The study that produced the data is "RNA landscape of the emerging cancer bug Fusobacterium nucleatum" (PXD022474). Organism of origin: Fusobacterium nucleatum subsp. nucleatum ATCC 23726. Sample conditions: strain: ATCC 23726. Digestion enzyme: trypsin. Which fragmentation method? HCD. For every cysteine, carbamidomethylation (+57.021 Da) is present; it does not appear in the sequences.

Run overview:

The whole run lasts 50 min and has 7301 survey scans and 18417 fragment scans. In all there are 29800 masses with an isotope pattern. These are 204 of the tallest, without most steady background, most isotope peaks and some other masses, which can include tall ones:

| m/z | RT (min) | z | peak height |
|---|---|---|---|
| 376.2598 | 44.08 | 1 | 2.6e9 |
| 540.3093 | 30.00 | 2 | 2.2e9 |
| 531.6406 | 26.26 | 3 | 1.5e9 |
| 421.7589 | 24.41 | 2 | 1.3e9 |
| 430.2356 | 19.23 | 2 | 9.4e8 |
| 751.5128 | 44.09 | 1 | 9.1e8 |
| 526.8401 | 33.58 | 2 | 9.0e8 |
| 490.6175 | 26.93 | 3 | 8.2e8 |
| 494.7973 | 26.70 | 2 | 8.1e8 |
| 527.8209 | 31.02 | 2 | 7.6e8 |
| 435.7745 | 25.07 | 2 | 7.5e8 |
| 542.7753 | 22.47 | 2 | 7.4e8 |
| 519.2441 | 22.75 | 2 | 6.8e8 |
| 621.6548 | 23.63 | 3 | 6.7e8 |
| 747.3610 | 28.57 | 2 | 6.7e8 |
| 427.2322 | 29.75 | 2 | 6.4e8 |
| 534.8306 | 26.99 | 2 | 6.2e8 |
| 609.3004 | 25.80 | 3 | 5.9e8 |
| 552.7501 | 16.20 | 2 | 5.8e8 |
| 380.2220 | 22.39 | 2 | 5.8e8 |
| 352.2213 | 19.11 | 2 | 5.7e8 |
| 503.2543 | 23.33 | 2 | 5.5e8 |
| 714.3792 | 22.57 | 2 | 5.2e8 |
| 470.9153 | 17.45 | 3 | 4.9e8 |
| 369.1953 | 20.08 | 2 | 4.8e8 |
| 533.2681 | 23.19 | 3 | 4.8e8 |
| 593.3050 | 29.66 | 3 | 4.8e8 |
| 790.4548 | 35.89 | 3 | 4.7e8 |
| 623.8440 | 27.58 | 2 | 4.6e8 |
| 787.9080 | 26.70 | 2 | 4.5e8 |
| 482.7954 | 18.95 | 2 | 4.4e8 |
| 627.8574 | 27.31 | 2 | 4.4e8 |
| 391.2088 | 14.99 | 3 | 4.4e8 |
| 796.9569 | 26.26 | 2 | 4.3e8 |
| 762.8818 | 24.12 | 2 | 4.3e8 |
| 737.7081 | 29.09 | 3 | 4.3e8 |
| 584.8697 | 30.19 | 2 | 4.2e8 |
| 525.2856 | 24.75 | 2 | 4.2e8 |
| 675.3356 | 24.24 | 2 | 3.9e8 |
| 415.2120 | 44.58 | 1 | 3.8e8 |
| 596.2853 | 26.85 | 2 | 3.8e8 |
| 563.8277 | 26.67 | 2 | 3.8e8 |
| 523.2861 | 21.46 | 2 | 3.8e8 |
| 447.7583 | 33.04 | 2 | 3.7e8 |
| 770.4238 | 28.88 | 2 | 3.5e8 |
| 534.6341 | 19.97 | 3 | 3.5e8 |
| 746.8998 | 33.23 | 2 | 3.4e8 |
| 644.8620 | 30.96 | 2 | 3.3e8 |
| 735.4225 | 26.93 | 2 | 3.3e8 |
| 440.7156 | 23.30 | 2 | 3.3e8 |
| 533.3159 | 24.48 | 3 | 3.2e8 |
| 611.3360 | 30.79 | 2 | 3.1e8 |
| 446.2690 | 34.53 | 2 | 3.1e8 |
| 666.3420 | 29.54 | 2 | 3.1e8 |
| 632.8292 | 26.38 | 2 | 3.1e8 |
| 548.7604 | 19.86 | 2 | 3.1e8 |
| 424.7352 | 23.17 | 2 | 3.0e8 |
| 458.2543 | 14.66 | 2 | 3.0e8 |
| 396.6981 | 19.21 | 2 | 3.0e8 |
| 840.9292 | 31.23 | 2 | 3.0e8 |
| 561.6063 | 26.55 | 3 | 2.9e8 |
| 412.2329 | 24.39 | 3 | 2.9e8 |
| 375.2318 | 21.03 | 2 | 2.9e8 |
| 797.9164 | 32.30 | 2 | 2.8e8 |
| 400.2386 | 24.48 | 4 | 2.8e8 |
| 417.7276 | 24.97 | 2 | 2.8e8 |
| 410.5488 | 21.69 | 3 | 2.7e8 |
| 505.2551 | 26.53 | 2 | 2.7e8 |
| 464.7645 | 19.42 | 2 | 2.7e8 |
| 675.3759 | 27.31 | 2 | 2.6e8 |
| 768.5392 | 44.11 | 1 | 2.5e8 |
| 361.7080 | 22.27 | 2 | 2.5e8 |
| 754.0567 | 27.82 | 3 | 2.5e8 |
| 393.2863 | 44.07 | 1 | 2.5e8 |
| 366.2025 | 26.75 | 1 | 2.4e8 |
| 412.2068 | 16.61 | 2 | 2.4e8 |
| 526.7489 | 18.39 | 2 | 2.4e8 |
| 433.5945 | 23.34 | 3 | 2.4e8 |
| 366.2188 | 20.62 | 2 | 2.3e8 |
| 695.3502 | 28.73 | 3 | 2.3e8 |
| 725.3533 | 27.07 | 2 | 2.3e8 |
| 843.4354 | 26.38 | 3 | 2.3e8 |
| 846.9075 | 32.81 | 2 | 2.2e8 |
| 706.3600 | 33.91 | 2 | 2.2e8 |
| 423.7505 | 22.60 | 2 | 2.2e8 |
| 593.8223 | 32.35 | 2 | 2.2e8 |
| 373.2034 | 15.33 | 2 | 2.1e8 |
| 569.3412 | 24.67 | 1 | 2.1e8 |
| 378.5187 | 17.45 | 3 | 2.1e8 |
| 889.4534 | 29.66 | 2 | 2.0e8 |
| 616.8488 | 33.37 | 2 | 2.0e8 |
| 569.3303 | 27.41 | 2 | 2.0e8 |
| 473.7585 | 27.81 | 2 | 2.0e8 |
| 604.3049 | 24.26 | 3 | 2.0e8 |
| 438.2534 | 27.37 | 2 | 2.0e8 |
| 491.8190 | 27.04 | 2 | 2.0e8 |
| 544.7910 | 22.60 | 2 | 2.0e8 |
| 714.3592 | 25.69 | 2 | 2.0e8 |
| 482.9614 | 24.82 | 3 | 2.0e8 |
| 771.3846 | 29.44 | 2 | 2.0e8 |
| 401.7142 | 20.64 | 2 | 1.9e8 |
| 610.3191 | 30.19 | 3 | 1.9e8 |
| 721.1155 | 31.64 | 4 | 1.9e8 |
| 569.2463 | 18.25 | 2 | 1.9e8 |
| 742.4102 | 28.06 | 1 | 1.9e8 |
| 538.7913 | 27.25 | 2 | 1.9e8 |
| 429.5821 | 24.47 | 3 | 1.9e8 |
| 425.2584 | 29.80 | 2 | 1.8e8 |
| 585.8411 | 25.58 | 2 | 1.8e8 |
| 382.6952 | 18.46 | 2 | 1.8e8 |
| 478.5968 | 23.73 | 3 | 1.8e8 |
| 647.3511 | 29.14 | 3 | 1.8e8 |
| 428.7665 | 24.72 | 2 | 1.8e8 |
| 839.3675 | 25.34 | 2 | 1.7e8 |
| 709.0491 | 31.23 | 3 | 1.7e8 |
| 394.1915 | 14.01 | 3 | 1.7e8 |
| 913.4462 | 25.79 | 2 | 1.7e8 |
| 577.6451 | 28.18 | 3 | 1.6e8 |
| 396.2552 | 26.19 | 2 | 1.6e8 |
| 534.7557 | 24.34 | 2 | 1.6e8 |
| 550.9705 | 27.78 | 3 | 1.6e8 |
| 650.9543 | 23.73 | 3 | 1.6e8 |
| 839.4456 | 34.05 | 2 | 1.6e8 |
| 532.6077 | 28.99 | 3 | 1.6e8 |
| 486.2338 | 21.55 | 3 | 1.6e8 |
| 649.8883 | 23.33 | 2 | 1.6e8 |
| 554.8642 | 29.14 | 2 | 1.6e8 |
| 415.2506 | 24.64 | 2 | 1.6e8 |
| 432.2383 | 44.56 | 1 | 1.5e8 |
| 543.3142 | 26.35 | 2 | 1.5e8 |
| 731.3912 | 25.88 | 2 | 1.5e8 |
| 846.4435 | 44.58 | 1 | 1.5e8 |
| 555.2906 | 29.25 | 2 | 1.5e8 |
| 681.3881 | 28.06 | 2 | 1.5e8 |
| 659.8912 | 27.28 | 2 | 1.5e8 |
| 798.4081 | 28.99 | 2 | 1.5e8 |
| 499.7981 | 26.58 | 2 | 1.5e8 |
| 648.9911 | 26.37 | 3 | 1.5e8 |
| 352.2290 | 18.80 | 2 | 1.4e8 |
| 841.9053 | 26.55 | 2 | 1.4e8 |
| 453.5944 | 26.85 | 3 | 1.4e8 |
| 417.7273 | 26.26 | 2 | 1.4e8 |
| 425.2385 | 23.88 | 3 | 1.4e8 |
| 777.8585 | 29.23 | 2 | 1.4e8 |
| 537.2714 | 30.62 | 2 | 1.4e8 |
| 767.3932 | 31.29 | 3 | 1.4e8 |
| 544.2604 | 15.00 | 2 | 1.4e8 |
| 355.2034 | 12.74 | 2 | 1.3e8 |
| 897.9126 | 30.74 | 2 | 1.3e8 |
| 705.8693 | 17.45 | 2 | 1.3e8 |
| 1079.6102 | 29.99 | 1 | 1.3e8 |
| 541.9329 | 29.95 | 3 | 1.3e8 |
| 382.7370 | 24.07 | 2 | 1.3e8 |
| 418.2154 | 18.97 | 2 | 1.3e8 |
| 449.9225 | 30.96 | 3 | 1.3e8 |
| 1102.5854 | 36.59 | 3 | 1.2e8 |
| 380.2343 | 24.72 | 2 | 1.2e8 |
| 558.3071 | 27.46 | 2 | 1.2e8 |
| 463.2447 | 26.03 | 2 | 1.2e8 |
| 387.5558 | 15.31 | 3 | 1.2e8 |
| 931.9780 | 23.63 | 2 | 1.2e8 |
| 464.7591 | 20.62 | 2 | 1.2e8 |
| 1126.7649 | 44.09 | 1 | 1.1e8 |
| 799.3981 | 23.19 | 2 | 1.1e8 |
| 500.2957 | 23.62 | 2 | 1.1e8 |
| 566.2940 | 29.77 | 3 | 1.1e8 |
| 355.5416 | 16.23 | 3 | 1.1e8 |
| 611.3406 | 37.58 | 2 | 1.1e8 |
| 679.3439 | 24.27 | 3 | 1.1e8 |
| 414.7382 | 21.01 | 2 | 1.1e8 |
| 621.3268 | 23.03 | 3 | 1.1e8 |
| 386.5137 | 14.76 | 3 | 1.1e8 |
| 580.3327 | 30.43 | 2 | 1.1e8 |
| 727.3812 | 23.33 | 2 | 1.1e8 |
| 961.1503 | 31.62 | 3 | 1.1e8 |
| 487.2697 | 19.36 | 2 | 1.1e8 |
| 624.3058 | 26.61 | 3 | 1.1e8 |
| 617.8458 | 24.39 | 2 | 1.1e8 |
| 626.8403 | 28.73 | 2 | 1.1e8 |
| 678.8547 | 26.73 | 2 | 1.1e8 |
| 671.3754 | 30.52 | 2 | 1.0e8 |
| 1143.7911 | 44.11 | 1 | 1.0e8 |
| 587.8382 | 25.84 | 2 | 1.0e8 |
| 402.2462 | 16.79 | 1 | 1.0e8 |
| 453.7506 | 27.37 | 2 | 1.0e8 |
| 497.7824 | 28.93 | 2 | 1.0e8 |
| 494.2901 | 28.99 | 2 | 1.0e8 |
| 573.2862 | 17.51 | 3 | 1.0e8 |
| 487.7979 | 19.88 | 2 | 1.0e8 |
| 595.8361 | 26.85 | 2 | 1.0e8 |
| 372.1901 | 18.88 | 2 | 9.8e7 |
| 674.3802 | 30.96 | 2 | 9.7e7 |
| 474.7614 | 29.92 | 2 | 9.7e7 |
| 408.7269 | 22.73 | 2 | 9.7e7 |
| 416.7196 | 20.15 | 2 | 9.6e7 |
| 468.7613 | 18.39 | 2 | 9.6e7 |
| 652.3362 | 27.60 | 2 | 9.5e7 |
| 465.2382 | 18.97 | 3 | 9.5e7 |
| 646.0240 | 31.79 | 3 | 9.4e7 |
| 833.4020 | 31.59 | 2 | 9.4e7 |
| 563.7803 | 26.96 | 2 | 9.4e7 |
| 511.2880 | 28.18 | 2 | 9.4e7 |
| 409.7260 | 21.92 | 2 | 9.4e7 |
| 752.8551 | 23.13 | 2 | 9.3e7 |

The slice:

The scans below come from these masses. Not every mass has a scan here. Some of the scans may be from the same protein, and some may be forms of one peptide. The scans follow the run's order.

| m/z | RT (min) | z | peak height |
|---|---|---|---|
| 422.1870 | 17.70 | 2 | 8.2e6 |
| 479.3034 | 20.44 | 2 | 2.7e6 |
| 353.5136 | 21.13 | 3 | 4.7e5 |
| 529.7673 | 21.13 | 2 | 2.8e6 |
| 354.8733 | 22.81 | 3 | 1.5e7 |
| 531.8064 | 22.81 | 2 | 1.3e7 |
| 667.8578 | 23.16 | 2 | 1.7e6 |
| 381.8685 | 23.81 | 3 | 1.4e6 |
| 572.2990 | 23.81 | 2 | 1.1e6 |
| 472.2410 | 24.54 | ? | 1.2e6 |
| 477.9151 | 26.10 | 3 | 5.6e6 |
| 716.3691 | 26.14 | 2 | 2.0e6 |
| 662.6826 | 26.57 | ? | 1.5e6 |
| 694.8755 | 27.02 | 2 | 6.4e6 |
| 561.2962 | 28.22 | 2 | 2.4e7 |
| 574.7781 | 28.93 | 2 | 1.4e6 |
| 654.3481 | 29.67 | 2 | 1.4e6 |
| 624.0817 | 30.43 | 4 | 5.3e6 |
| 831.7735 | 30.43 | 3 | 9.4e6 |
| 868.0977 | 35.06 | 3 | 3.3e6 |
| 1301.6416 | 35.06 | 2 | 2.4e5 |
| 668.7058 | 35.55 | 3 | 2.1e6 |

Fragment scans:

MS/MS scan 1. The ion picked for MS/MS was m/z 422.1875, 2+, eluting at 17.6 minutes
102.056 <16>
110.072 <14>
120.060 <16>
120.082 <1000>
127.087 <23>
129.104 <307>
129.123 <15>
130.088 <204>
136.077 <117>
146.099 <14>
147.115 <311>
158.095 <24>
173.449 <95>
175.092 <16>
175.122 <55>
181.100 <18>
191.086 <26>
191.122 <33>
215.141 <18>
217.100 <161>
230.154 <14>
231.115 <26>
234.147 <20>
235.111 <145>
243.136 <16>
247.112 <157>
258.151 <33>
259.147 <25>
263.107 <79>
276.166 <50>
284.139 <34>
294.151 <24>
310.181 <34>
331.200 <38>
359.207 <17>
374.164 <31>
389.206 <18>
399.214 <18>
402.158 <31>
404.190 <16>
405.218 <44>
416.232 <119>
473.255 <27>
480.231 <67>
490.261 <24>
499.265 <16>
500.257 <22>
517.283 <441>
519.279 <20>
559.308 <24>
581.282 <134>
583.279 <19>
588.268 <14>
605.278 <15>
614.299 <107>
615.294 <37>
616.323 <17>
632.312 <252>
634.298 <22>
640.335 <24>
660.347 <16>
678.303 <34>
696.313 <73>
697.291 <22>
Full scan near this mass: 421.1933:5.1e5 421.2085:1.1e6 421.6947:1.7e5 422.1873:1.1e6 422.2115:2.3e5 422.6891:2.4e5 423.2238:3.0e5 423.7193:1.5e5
What each peak is: 175.122 y1 | 480.231 y4 | 581.282 y5 | 696.313 y6 | 263.107 b2 | 158.095 y1-NH3 | 259.147 y2-NH3 | 359.207 y3-CH4SO | 416.232 y4-CH4SO | 517.283 y5-CH4SO | 632.312 y6-CH4SO | 678.303 y6-H2O | 235.111 a2 | 120.082 imm. F
Candidate peptides:
- FDTGM[+15.9949]TR	confident, 98%
Source protein: Alanine racemase (alr, Q8RGA2)

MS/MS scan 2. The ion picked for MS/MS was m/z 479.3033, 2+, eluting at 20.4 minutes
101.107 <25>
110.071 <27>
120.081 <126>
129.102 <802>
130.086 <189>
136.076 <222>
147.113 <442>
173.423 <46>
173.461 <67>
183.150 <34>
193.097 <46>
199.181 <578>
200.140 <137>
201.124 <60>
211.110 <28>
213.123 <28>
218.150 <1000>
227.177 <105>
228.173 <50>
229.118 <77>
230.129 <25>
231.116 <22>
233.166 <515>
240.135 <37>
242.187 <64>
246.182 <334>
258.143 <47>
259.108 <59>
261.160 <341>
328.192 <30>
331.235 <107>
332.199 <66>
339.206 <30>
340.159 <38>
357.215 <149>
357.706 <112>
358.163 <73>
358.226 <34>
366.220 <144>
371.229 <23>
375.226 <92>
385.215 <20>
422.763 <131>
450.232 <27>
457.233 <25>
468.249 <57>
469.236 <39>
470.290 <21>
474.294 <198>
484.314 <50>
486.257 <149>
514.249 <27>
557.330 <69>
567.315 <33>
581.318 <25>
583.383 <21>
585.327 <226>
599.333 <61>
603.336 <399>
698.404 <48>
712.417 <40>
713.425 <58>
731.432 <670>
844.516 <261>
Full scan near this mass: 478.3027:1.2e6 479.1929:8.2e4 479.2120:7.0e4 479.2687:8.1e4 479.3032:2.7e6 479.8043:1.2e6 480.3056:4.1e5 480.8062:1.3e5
What each peak is: 147.113 y1 | 246.182 y2 | 375.226 y3 | 474.294 y4 | 603.336 y5 | 731.432 y6 | 366.220 y6++ | 844.516 y7 | 422.763 y7++ | 227.177 b2 | 484.314 b4 | 583.383 b5 | 129.102 y1-H2O | 130.086 y1-NH3 | 228.173 y2-H2O | 357.215 y3-H2O | 585.327 y5-H2O | 713.425 y6-H2O | 357.706 y6-NH3++ | 199.181 a2 | 201.124 int(EV-CO) | 211.110 int(EV-H2O) | 229.118 int(EV) | 242.187 int(LK) | 358.163 int(EVE) | 371.229 int(LKE) | 457.233 int(EVEV) | 486.257 int(KEVE) | 101.107 imm. K
Candidate peptides:
- ILKEVEVK	confident, 99%
Source protein: Alanine racemase (alr, Q8RGA2)

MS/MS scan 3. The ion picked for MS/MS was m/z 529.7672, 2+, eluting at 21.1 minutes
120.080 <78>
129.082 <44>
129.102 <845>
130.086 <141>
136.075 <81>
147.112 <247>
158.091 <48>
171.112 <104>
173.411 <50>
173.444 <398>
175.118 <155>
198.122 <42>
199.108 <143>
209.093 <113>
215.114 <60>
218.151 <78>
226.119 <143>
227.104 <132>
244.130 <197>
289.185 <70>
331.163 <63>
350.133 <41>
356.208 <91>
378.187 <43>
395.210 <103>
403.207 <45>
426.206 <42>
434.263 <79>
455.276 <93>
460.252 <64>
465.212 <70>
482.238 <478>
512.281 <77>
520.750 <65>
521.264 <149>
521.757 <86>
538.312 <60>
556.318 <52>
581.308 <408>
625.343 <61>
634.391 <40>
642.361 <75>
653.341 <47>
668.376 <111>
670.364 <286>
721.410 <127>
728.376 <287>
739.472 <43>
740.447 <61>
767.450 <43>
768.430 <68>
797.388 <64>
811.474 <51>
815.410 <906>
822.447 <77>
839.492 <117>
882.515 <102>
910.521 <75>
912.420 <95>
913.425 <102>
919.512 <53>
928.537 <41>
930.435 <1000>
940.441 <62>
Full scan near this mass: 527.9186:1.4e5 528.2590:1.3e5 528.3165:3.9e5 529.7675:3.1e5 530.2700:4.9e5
What each peak is: 175.118 y1 | 395.210 y3 | 482.238 y4 | 581.308 y5 | 728.376 y6 | 815.410 y7 | 930.435 y8 | 244.130 b2 | 331.163 b3 | 158.091 y1-NH3 | 215.114 y2-NH3 | 465.212 y4-NH3 | 912.420 y8-H2O | 226.119 b2-H2O | 227.104 b2-NH3 | 120.080 imm. F | 136.075 imm. Y | 913.425 y8-H2O 13C
Candidate peptides:
- KDSFVSYGR	confident, 99%
Source protein: Alanine racemase (alr, Q8RGA2)

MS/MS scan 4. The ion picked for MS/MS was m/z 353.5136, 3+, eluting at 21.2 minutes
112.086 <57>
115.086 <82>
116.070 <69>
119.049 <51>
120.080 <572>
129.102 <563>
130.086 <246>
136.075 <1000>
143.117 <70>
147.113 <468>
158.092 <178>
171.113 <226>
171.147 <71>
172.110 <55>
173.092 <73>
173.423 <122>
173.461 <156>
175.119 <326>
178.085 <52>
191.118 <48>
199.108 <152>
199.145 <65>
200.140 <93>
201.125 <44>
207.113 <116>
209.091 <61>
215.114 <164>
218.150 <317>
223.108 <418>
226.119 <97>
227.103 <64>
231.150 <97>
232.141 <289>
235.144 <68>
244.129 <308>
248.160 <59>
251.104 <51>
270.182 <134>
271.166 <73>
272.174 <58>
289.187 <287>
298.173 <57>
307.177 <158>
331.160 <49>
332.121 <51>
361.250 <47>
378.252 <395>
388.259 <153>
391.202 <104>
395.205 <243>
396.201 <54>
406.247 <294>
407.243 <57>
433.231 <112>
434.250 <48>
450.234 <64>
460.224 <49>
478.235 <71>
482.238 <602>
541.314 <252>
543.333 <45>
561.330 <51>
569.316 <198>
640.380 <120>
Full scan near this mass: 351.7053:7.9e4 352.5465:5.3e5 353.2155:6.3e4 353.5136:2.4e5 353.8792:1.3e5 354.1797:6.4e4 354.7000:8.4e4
Same neutral mass as scan 3, at another charge and at about the same time. Shared peaks include scan 3's b2, b3, y1, y3 and y4.
What each peak is: 175.119 y1 | 232.141 y2 | 395.205 y3 | 482.238 y4 | 244.129 b2 | 331.160 b3 | 478.235 b4 | 158.092 y1-NH3 | 215.114 y2-NH3 | 226.119 b2-H2O | 227.103 b2-NH3 | 460.224 b4-H2O | 450.234 a4 | 112.086 imm. R-NH3 | 120.080 imm. F | 136.075 imm. Y
Candidate peptides:
- KDSFVSYGR	confident, 99%
Source protein: Alanine racemase (alr, Q8RGA2)

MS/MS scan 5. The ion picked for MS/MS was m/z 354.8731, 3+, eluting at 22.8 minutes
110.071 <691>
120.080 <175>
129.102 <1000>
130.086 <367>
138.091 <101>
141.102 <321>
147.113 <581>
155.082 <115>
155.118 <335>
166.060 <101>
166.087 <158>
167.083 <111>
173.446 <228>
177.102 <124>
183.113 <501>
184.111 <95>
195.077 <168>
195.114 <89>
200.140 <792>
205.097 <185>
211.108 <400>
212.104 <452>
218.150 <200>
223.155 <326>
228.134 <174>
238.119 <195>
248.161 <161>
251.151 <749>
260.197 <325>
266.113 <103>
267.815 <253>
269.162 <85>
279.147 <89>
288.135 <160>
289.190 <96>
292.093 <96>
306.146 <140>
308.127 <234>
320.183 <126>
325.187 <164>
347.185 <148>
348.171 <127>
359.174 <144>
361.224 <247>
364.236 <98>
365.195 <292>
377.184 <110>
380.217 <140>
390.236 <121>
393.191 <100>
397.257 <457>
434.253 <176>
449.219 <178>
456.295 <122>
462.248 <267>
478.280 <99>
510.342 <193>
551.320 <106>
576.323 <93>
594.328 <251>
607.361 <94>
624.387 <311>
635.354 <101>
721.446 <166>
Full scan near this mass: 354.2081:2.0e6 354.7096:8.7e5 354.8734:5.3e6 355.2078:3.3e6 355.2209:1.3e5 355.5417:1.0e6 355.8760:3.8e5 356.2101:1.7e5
What each peak is: 147.113 y1 | 260.197 y2 | 397.257 y3 | 510.342 y4 | 624.387 y5 | 721.446 y6 | 361.224 y6++ | 228.134 b2 | 129.102 y1-H2O | 130.086 y1-NH3 | 607.361 y5-NH3 | 211.108 b2-NH3 | 200.140 a2 | 325.187 int(LNP) | 364.236 int(IHL) | 365.195 int(NIH) | 462.248 int(PNIH) | 478.280 int(NIHL) | 110.071 imm. H
Candidate peptides:
- NLNPNIHLK	confident, 99%
Source protein: Alanine racemase (alr, Q8RGA2)

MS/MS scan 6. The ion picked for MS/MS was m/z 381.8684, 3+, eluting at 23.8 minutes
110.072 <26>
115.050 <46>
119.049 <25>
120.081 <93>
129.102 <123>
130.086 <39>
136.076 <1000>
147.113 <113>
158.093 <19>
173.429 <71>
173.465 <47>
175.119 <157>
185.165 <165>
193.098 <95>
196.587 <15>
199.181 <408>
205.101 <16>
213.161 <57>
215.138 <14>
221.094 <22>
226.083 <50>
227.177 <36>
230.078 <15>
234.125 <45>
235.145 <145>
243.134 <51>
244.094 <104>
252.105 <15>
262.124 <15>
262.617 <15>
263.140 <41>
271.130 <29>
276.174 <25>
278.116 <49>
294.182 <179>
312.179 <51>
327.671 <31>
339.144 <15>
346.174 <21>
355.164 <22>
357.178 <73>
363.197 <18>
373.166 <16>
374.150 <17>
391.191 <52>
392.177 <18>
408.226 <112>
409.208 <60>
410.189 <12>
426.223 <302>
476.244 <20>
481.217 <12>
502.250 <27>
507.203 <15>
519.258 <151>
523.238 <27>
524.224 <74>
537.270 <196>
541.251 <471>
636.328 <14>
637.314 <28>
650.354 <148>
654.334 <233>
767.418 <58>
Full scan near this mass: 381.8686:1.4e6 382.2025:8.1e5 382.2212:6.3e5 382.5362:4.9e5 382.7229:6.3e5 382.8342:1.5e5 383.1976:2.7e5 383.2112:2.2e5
What each peak is: 175.119 y1 | 312.179 y2 | 426.223 y3 | 541.251 y4 | 271.130 y4++ | 654.334 y5 | 327.671 y5++ | 767.418 y6 | 115.050 b2 | 278.116 b3 | 158.093 y1-NH3 | 205.101 y3-NH3++ | 523.238 y4-H2O | 524.224 y4-NH3 | 262.617 y4-NH3++ | 637.314 y5-NH3 | 476.244 b9-H2O++ | 185.165 int(VL-CO) | 193.098 int(GY-CO) | 199.181 int(LI-CO) | 213.161 int(VL) | 221.094 int(GY) | 227.177 int(LI) | 230.078 int(N[+0.9840]N) | 235.145 int(YV-CO) | 263.140 int(YV) | 110.072 imm. H | 136.076 imm. Y
Candidate peptides:
- GGYVLIN[+0.9840]NHR	confident, 98%
Source protein: Alanine racemase (alr, Q8RGA2)

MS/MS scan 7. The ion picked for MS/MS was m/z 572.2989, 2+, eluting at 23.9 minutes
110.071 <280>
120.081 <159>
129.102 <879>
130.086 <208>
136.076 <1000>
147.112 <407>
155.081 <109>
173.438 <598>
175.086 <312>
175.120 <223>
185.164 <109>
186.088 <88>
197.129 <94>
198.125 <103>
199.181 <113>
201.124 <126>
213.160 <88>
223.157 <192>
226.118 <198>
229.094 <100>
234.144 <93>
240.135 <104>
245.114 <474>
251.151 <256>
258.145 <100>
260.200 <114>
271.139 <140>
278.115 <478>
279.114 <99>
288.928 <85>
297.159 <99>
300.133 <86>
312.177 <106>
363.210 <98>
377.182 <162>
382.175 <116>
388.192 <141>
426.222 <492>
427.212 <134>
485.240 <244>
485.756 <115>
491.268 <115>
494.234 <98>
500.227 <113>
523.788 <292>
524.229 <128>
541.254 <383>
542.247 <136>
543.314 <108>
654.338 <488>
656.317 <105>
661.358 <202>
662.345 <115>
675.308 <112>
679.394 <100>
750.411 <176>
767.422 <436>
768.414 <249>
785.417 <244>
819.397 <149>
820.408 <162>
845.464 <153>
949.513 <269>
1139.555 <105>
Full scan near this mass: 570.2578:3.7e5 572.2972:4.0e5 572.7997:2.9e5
The same neutral mass as scan 6, in a different charge state and at about the same time. The peaks in common include scan 6's b3, y1, y2, y3, y4, y5 and y6.
What each peak is: 175.120 y1 | 312.177 y2 | 426.222 y3 | 541.254 y4 | 654.338 y5 | 767.422 y6 | 278.115 b3 | 377.182 b4 | 485.240 b9++ | 524.229 y4-NH3 | 110.071 imm. H | 136.076 imm. Y
Candidate peptides:
- GGYVLIN[+0.9840]NHR	probable, 95%
- GGYVLINN[+0.9840]HR	unlikely, 5%
Source protein: Alanine racemase (alr, Q8RGA2)

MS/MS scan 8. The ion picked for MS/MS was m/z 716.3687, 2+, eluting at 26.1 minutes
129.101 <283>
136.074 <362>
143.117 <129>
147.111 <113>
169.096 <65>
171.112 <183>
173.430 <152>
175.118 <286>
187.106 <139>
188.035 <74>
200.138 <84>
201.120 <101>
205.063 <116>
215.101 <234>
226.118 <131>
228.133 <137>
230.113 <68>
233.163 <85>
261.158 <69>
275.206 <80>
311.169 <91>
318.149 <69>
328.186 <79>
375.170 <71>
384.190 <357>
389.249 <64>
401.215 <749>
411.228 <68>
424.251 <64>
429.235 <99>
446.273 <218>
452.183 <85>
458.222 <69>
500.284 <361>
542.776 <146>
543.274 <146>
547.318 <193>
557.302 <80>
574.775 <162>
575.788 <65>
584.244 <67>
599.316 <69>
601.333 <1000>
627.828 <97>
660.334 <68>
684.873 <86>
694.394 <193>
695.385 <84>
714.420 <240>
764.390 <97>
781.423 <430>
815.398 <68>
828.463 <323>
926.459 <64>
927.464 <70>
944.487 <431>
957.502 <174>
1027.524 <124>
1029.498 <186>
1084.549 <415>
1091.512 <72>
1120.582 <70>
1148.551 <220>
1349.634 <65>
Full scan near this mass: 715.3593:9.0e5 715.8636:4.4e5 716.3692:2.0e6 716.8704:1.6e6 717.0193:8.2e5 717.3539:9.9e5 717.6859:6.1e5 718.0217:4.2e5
What each peak is: 147.111 y1 | 275.206 y2 | 389.249 y3 | 446.273 y4 | 547.318 y5 | 694.394 y6 | 781.423 y7 | 944.487 y8 | 1091.512 y9 | 1148.551 y10 | 574.775 y10++ | 171.112 b2 | 129.101 y1-H2O | 764.390 y7-NH3 | 926.459 y8-H2O | 927.464 y8-NH3 | 1027.524 y9-CH4SO | 542.776 y10-CH4SO++ | 143.117 a2 | 228.133 int(GIG) | 318.149 int(IGM[+15.9949]) | 375.170 int(GIGM[+15.9949]) | 401.215 int(TGNK) | 136.074 imm. Y | 543.274 y10-CH4SO++ 13C
Candidate peptides:
- LGIGM[+15.9949]YSFTGNKK	confident, 99%
Source protein: Alanine racemase (alr, Q8RGA2)

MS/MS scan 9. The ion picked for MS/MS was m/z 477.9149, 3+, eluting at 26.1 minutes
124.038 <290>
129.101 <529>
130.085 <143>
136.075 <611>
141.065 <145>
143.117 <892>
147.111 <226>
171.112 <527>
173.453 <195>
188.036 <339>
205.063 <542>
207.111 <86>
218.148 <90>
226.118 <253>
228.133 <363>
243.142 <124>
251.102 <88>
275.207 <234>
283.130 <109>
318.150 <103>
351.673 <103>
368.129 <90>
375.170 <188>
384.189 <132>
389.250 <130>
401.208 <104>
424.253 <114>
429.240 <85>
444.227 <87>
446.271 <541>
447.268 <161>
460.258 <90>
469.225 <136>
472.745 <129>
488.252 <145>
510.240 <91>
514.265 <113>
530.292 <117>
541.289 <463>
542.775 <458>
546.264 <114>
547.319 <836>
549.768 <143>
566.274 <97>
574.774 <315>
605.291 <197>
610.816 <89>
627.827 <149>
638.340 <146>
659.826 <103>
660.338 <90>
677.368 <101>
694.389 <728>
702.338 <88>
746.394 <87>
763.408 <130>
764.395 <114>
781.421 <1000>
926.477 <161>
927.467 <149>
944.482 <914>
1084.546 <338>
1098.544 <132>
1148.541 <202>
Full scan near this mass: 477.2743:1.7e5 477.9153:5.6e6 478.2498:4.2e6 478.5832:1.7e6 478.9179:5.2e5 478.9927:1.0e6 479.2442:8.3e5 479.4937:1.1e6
Same neutral mass as scan 8, at another charge and at about the same time. Shared peaks include that scan's y3, y4, y5, y6, y7, y8, y10 and y10++.
What each peak is: 147.111 y1 | 275.207 y2 | 389.250 y3 | 446.271 y4 | 547.319 y5 | 694.389 y6 | 781.421 y7 | 944.482 y8 | 472.745 y8++ | 546.264 y9++ | 1148.541 y10 | 574.774 y10++ | 659.826 y12++ | 171.112 b2 | 488.252 b5 | 129.101 y1-H2O | 130.085 y1-NH3 | 429.240 y4-NH3 | 530.292 y5-NH3 | 677.368 y6-NH3 | 763.408 y7-H2O | 764.395 y7-NH3 | 926.477 y8-H2O | 927.467 y8-NH3 | 514.265 y9-CH4SO++ | 1084.546 y10-CH4SO | 542.775 y10-CH4SO++ | 627.827 y12-CH4SO++ | 424.253 b5-CH4SO | 143.117 a2 | 460.258 a5 | 205.063 int(GM[+15.9949]) | 228.133 int(GIG) | 243.142 int(NK) | 251.102 int(YS) | 318.150 int(IGM[+15.9949]) | 368.129 int(GM[+15.9949]Y) | 375.170 int(GIGM[+15.9949]) | 136.075 imm. Y
Candidate peptides:
- LGIGM[+15.9949]YSFTGNKK	confident, 99%
Source protein: Alanine racemase (alr, Q8RGA2)

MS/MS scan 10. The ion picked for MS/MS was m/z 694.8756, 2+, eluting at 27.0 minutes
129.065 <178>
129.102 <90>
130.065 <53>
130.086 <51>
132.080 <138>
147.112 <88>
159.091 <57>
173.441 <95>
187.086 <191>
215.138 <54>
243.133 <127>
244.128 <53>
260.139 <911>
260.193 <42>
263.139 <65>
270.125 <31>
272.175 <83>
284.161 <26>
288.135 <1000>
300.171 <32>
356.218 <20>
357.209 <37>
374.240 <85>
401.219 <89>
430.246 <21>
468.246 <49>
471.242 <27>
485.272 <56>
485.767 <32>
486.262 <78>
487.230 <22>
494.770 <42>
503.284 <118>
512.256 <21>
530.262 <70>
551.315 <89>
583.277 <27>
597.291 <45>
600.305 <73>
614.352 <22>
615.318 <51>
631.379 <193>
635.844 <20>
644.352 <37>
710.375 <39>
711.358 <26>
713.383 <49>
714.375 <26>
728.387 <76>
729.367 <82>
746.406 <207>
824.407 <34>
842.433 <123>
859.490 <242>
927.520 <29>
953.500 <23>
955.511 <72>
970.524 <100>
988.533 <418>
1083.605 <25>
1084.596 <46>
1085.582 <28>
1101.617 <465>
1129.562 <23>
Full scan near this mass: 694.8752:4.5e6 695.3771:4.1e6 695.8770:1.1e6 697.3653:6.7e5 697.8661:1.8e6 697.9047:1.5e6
What each peak is: 147.112 y1 | 374.240 y3 | 503.284 y4 | 631.379 y5 | 746.406 y6 | 859.490 y7 | 430.246 y7++ | 988.533 y8 | 494.770 y8++ | 1101.617 y9 | 551.315 y9++ | 644.352 y10++ | 288.135 b2 | 401.219 b3 | 530.262 b4 | 1129.562 b9 | 129.102 y1-H2O | 130.086 y1-NH3 | 485.272 y4-H2O | 486.262 y4-NH3 | 614.352 y5-NH3 | 970.524 y8-H2O | 485.767 y8-H2O++ | 1083.605 y9-H2O | 1084.596 y9-NH3 | 635.844 y10-NH3++ | 270.125 b2-H2O | 512.256 b4-H2O | 260.139 a2 | 215.138 int(IE-CO) | 243.133 int(IE) | 244.128 int(DK) | 272.175 int(WI-CO) | 300.171 int(WI) | 356.218 int(IEI) | 159.091 imm. W
Candidate peptides:
- TWIEIDKENLK	confident, 99%
Source protein: Alanine racemase (alr, Q8RGA2)

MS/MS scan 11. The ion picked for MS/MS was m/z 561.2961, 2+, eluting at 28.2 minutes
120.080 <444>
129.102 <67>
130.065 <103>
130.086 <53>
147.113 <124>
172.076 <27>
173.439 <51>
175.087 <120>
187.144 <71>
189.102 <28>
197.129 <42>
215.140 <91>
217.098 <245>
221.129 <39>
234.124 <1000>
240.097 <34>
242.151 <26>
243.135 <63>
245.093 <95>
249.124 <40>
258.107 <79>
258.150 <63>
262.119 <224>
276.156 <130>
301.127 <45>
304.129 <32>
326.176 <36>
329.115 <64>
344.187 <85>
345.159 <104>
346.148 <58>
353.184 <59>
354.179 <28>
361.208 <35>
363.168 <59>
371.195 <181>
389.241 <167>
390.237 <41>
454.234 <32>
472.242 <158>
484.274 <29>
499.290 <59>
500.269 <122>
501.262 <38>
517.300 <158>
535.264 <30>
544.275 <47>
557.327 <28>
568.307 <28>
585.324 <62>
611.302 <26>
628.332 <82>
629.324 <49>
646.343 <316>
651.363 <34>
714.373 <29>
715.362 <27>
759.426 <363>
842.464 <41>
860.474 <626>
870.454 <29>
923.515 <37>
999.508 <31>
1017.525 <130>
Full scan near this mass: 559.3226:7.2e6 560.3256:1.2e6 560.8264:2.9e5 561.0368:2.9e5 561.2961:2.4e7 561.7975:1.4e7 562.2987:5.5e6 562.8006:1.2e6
What each peak is: 147.113 y1 | 276.156 y2 | 389.241 y3 | 517.300 y4 | 646.343 y5 | 759.426 y6 | 860.474 y7 | 262.119 b2 | 363.168 b3 | 129.102 y1-H2O | 130.086 y1-NH3 | 499.290 y4-H2O | 500.269 y4-NH3 | 628.332 y5-H2O | 842.464 y7-H2O | 245.093 b2-NH3 | 345.159 b3-H2O | 234.124 a2 | 187.144 int(TL-CO) | 197.129 int(TL-H2O) | 215.140 int(TL) | 221.129 int(FT-CO) | 242.151 int(QI) | 243.135 int(LE) | 249.124 int(FT) | 353.184 int(LEQ-H2O) | 371.195 int(LEQ) | 472.242 int(TLEQ) | 484.274 int(LEQI) | 120.080 imm. F
Candidate peptides:
- NFTLEQIEK	confident, 99%
Source protein: Alanine racemase (alr, Q8RGA2)

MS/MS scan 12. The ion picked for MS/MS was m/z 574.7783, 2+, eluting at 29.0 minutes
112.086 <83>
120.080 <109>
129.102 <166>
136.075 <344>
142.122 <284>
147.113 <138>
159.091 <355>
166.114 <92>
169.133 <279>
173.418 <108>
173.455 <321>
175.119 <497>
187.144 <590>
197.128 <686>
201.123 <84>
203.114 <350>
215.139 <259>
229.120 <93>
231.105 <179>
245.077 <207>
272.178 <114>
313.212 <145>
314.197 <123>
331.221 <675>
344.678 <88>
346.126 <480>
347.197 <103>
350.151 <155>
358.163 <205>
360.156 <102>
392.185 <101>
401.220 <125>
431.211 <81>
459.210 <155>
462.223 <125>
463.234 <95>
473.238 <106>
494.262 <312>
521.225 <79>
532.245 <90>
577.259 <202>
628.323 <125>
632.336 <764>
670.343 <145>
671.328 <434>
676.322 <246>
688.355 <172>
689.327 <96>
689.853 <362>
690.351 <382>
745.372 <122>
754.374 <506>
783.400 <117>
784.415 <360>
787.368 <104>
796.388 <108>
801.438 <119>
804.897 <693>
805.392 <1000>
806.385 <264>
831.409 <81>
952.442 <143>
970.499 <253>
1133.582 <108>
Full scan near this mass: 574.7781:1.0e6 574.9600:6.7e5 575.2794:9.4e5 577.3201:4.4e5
What each peak is: 147.113 y1 | 347.197 y3 | 462.223 y4 | 577.259 y5 | 676.322 y6 | 952.442 y8 | 197.128 b2 | 473.238 b4 | 129.102 y1-H2O | 787.368 y7-H2O | 169.133 a2 | 120.080 imm. F
Candidate peptides:
- [+26.0157]-LGFEVDDAEK	unlikely, 35%
- other	likely, 65%
Source protein: Alanine racemase (alr, Q8RGA2), if the peptide is right

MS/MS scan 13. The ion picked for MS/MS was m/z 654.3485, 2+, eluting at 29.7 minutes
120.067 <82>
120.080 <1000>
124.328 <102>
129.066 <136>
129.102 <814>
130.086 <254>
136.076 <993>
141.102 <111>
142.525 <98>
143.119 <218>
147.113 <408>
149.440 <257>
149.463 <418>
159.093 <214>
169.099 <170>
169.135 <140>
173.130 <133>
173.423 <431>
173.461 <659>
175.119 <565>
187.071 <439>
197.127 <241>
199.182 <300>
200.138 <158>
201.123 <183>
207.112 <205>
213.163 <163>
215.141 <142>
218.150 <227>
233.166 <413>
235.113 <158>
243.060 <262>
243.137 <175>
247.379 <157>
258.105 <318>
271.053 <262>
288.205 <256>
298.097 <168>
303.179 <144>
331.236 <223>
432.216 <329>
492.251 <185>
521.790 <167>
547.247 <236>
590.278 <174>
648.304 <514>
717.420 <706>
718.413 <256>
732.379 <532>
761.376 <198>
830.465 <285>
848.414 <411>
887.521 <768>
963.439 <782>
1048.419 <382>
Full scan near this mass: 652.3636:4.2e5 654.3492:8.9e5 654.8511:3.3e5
What each peak is: 147.113 y1 | 218.150 y2 | 331.236 y3 | 717.420 y7 | 887.521 y9 | 187.071 b2 | 258.105 b3 | 648.304 b7 | 848.414 b9 | 129.102 y1-H2O | 130.086 y1-NH3 | 200.138 y2-H2O | 201.123 y2-NH3 | 136.076 imm. Y
Candidate peptides:
- AN[+0.9840]AYGLGSIEIAK	confident, 99%
Source protein: Alanine racemase (alr, Q8RGA2)

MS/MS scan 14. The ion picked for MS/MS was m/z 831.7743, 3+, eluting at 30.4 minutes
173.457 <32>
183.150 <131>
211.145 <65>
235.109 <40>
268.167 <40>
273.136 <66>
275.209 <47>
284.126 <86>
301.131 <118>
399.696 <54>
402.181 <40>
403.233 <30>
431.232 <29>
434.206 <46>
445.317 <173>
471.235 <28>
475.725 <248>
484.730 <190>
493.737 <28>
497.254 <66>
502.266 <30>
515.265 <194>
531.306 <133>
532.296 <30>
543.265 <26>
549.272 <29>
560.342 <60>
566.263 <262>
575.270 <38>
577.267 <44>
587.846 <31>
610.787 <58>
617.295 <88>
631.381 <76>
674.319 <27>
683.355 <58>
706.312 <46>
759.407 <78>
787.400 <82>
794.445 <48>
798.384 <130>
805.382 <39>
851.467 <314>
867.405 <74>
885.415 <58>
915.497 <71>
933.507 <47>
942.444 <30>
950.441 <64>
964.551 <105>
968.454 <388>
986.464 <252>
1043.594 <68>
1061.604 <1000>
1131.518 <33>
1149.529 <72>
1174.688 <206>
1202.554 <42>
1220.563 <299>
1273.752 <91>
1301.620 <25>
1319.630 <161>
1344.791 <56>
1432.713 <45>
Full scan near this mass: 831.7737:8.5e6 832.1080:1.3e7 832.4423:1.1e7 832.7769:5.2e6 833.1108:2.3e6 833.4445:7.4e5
What each peak is: 275.209 y2 | 445.317 y4 | 560.342 y5 | 631.381 y6 | 794.445 y7 | 851.467 y8 | 964.551 y9 | 1061.604 y10 | 531.306 y10++ | 1174.688 y11 | 587.846 y11++ | 1273.752 y12 | 1344.791 y13 | 301.131 b2 | 402.181 b3 | 515.265 b4 | 683.355 b6 | 798.384 b7 | 399.696 b7++ | 885.415 b8 | 986.464 b9 | 493.737 b9++ | 1149.529 b10 | 575.270 b10++ | 1220.563 b11 | 610.787 b11++ | 1319.630 b12 | 1432.713 b13 | 1043.594 y10-H2O | 497.254 b4-H2O | 867.405 b8-H2O | 434.206 b8-H2O++ | 968.454 b9-H2O | 484.730 b9-H2O++ | 1131.518 b10-H2O | 566.263 b10-H2O++ | 1202.554 b11-H2O | 1301.620 b12-H2O | 273.136 a2 | 183.150 int(LP-CO) | 211.145 int(LP) | 235.109 int(YA) | 268.167 int(PIG) | 284.126 int(PAD) | 431.232 int(PIGY) | 502.266 int(PIGYA) | 617.295 int(PIGYAD)
Candidate peptides:
- HYTLPADSTYAVLPIGYADGLKK	confident, 99%
Source protein: Alanine racemase (alr, Q8RGA2)

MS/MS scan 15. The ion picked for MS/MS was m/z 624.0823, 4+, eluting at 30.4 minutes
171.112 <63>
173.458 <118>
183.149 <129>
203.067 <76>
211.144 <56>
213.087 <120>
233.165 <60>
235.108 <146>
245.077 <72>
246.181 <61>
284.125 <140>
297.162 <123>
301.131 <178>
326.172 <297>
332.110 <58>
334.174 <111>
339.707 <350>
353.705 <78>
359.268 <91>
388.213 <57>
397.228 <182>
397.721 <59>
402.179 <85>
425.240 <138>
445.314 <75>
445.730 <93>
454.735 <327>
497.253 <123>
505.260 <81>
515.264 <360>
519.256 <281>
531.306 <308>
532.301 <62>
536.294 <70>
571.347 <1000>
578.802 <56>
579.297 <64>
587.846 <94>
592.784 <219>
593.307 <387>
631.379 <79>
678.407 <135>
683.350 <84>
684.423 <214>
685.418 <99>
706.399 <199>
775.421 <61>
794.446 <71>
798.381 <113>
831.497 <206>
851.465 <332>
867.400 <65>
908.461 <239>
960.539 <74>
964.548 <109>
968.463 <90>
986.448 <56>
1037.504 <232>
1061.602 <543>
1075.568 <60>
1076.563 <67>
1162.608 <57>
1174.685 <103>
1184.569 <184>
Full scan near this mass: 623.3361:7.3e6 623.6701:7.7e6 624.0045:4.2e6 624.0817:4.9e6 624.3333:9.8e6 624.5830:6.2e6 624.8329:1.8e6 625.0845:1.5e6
The same neutral mass as scan 14, in a different charge state and at about the same time. Shared peaks include scan 14's y6, y7, y8, y9, y10, y10++, y11 and y11++.
What each peak is: 445.314 y4 | 631.379 y6 | 794.446 y7 | 397.721 y7++ | 851.465 y8 | 964.548 y9 | 1061.602 y10 | 531.306 y10++ | 1174.685 y11 | 587.846 y11++ | 301.131 b2 | 402.179 b3 | 515.264 b4 | 683.350 b6 | 798.381 b7 | 497.253 b4-H2O | 867.400 b8-H2O | 284.125 int(PAD) | 334.174 int(YAV)
Candidate peptides:
- HYTLPADSTYAVLPIGYADGLKK	confident, 99%
Source protein: Alanine racemase (alr, Q8RGA2)

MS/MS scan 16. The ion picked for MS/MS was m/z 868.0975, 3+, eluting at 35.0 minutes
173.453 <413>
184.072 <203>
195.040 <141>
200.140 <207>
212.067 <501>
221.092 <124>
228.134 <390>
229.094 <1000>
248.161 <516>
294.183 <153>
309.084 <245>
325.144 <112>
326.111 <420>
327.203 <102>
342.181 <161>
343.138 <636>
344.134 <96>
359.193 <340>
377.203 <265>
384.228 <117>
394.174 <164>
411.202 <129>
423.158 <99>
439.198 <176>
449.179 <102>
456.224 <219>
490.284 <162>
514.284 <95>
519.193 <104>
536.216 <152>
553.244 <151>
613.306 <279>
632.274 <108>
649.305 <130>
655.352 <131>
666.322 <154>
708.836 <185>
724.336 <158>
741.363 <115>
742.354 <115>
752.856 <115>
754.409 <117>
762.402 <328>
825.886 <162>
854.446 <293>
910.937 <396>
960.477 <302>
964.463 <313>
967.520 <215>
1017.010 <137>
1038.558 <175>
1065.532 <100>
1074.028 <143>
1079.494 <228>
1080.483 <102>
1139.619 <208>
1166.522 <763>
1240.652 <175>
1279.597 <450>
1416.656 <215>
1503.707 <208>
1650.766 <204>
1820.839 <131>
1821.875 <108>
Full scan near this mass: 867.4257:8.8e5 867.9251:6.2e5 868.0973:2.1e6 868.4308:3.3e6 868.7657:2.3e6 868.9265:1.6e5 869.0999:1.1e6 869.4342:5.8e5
What each peak is: 248.161 y2 | 377.203 y3 | 490.284 y4 | 762.402 y7 | 964.463 y9 | 1079.494 y10 | 1166.522 y11 | 1279.597 y12 | 1416.656 y13 | 708.836 y13++ | 1503.707 y14 | 1650.766 y15 | 825.886 y15++ | 1820.839 y17 | 910.937 y17++ | 960.477 y18++ | 1017.010 y19++ | 1074.028 y20++ | 229.094 b2 | 343.138 b3 | 456.224 b4 | 359.193 y3-H2O | 1065.532 y20-NH3++ | 212.067 b2-NH3 | 326.111 b3-NH3 | 439.198 b4-NH3 | 553.244 b5-NH3 | 666.322 b6-NH3 | 200.140 int(NL-CO) | 228.134 int(NL) | 327.203 int(NLV) | 384.228 int(NLVG)
Candidate peptides:
- NNNLNLVGIFSHLSDSDGNTIETK	confident, 99%
Source protein: Alanine racemase (alr, Q8RGA2)

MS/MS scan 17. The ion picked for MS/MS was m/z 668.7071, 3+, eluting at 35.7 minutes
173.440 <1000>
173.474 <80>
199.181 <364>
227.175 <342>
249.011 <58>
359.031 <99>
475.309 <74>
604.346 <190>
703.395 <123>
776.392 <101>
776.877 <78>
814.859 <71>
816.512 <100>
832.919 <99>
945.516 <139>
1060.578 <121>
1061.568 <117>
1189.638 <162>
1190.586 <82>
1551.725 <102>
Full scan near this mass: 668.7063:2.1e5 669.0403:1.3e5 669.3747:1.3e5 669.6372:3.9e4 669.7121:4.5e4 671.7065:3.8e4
What each peak is: 475.309 y4 | 604.346 y5 | 816.512 y7 | 1060.578 y9 | 1189.638 y10 | 776.392 y14++ | 832.919 y15++ | 227.175 b2 | 199.181 a2
Candidate peptides:
- ILILGASFEDELVEATKR	probable, 90%
Source protein: Alanine racemase (alr, Q8RGA2)

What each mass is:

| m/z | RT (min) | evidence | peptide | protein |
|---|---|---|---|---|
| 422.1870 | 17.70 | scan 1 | FDTGM[+15.9949]TR | alr |
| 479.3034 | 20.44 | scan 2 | ILKEVEVK | alr |
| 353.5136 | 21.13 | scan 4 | KDSFVSYGR | alr |
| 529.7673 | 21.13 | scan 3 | KDSFVSYGR | alr |
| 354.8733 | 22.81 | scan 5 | NLNPNIHLK | alr |
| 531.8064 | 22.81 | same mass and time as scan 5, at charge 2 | NLNPNIHLK | alr |
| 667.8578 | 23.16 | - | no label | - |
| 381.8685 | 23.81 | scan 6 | GGYVLIN[+0.9840]NHR | alr |
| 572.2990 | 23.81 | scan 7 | GGYVLIN[+0.9840]NHR (site uncertain) | alr |
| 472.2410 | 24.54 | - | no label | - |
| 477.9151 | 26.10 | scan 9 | LGIGM[+15.9949]YSFTGNKK | alr |
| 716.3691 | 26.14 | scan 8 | LGIGM[+15.9949]YSFTGNKK | alr |
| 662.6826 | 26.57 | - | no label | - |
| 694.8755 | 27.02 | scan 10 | TWIEIDKENLK | alr |
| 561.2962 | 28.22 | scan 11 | NFTLEQIEK | alr |
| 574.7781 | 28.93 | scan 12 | [+26.0157]-LGFEVDDAEK (only a guess) | alr, if the peptide is right |
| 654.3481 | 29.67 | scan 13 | AN[+0.9840]AYGLGSIEIAK | alr |
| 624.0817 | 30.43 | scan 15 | HYTLPADSTYAVLPIGYADGLKK | alr |
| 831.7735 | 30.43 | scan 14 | HYTLPADSTYAVLPIGYADGLKK | alr |
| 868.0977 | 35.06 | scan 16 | NNNLNLVGIFSHLSDSDGNTIETK | alr |
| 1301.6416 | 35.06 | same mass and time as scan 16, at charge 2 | NNNLNLVGIFSHLSDSDGNTIETK | alr |
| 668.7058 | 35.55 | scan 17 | ILILGASFEDELVEATKR | alr |

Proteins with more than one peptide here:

- Scans 1, 2, 3, 4, 5, 6, 7, 8, 9, 10, 11, 13, 14, 15, 16 and 17: 12 peptides of Alanine racemase (alr, Q8RGA2). These scans cover residues 3-13, 34-54, 76-93, 112-127, 144-176, 211-223, 245-276 and 281-290 of its 354 residues. Scan 12 may belong here too.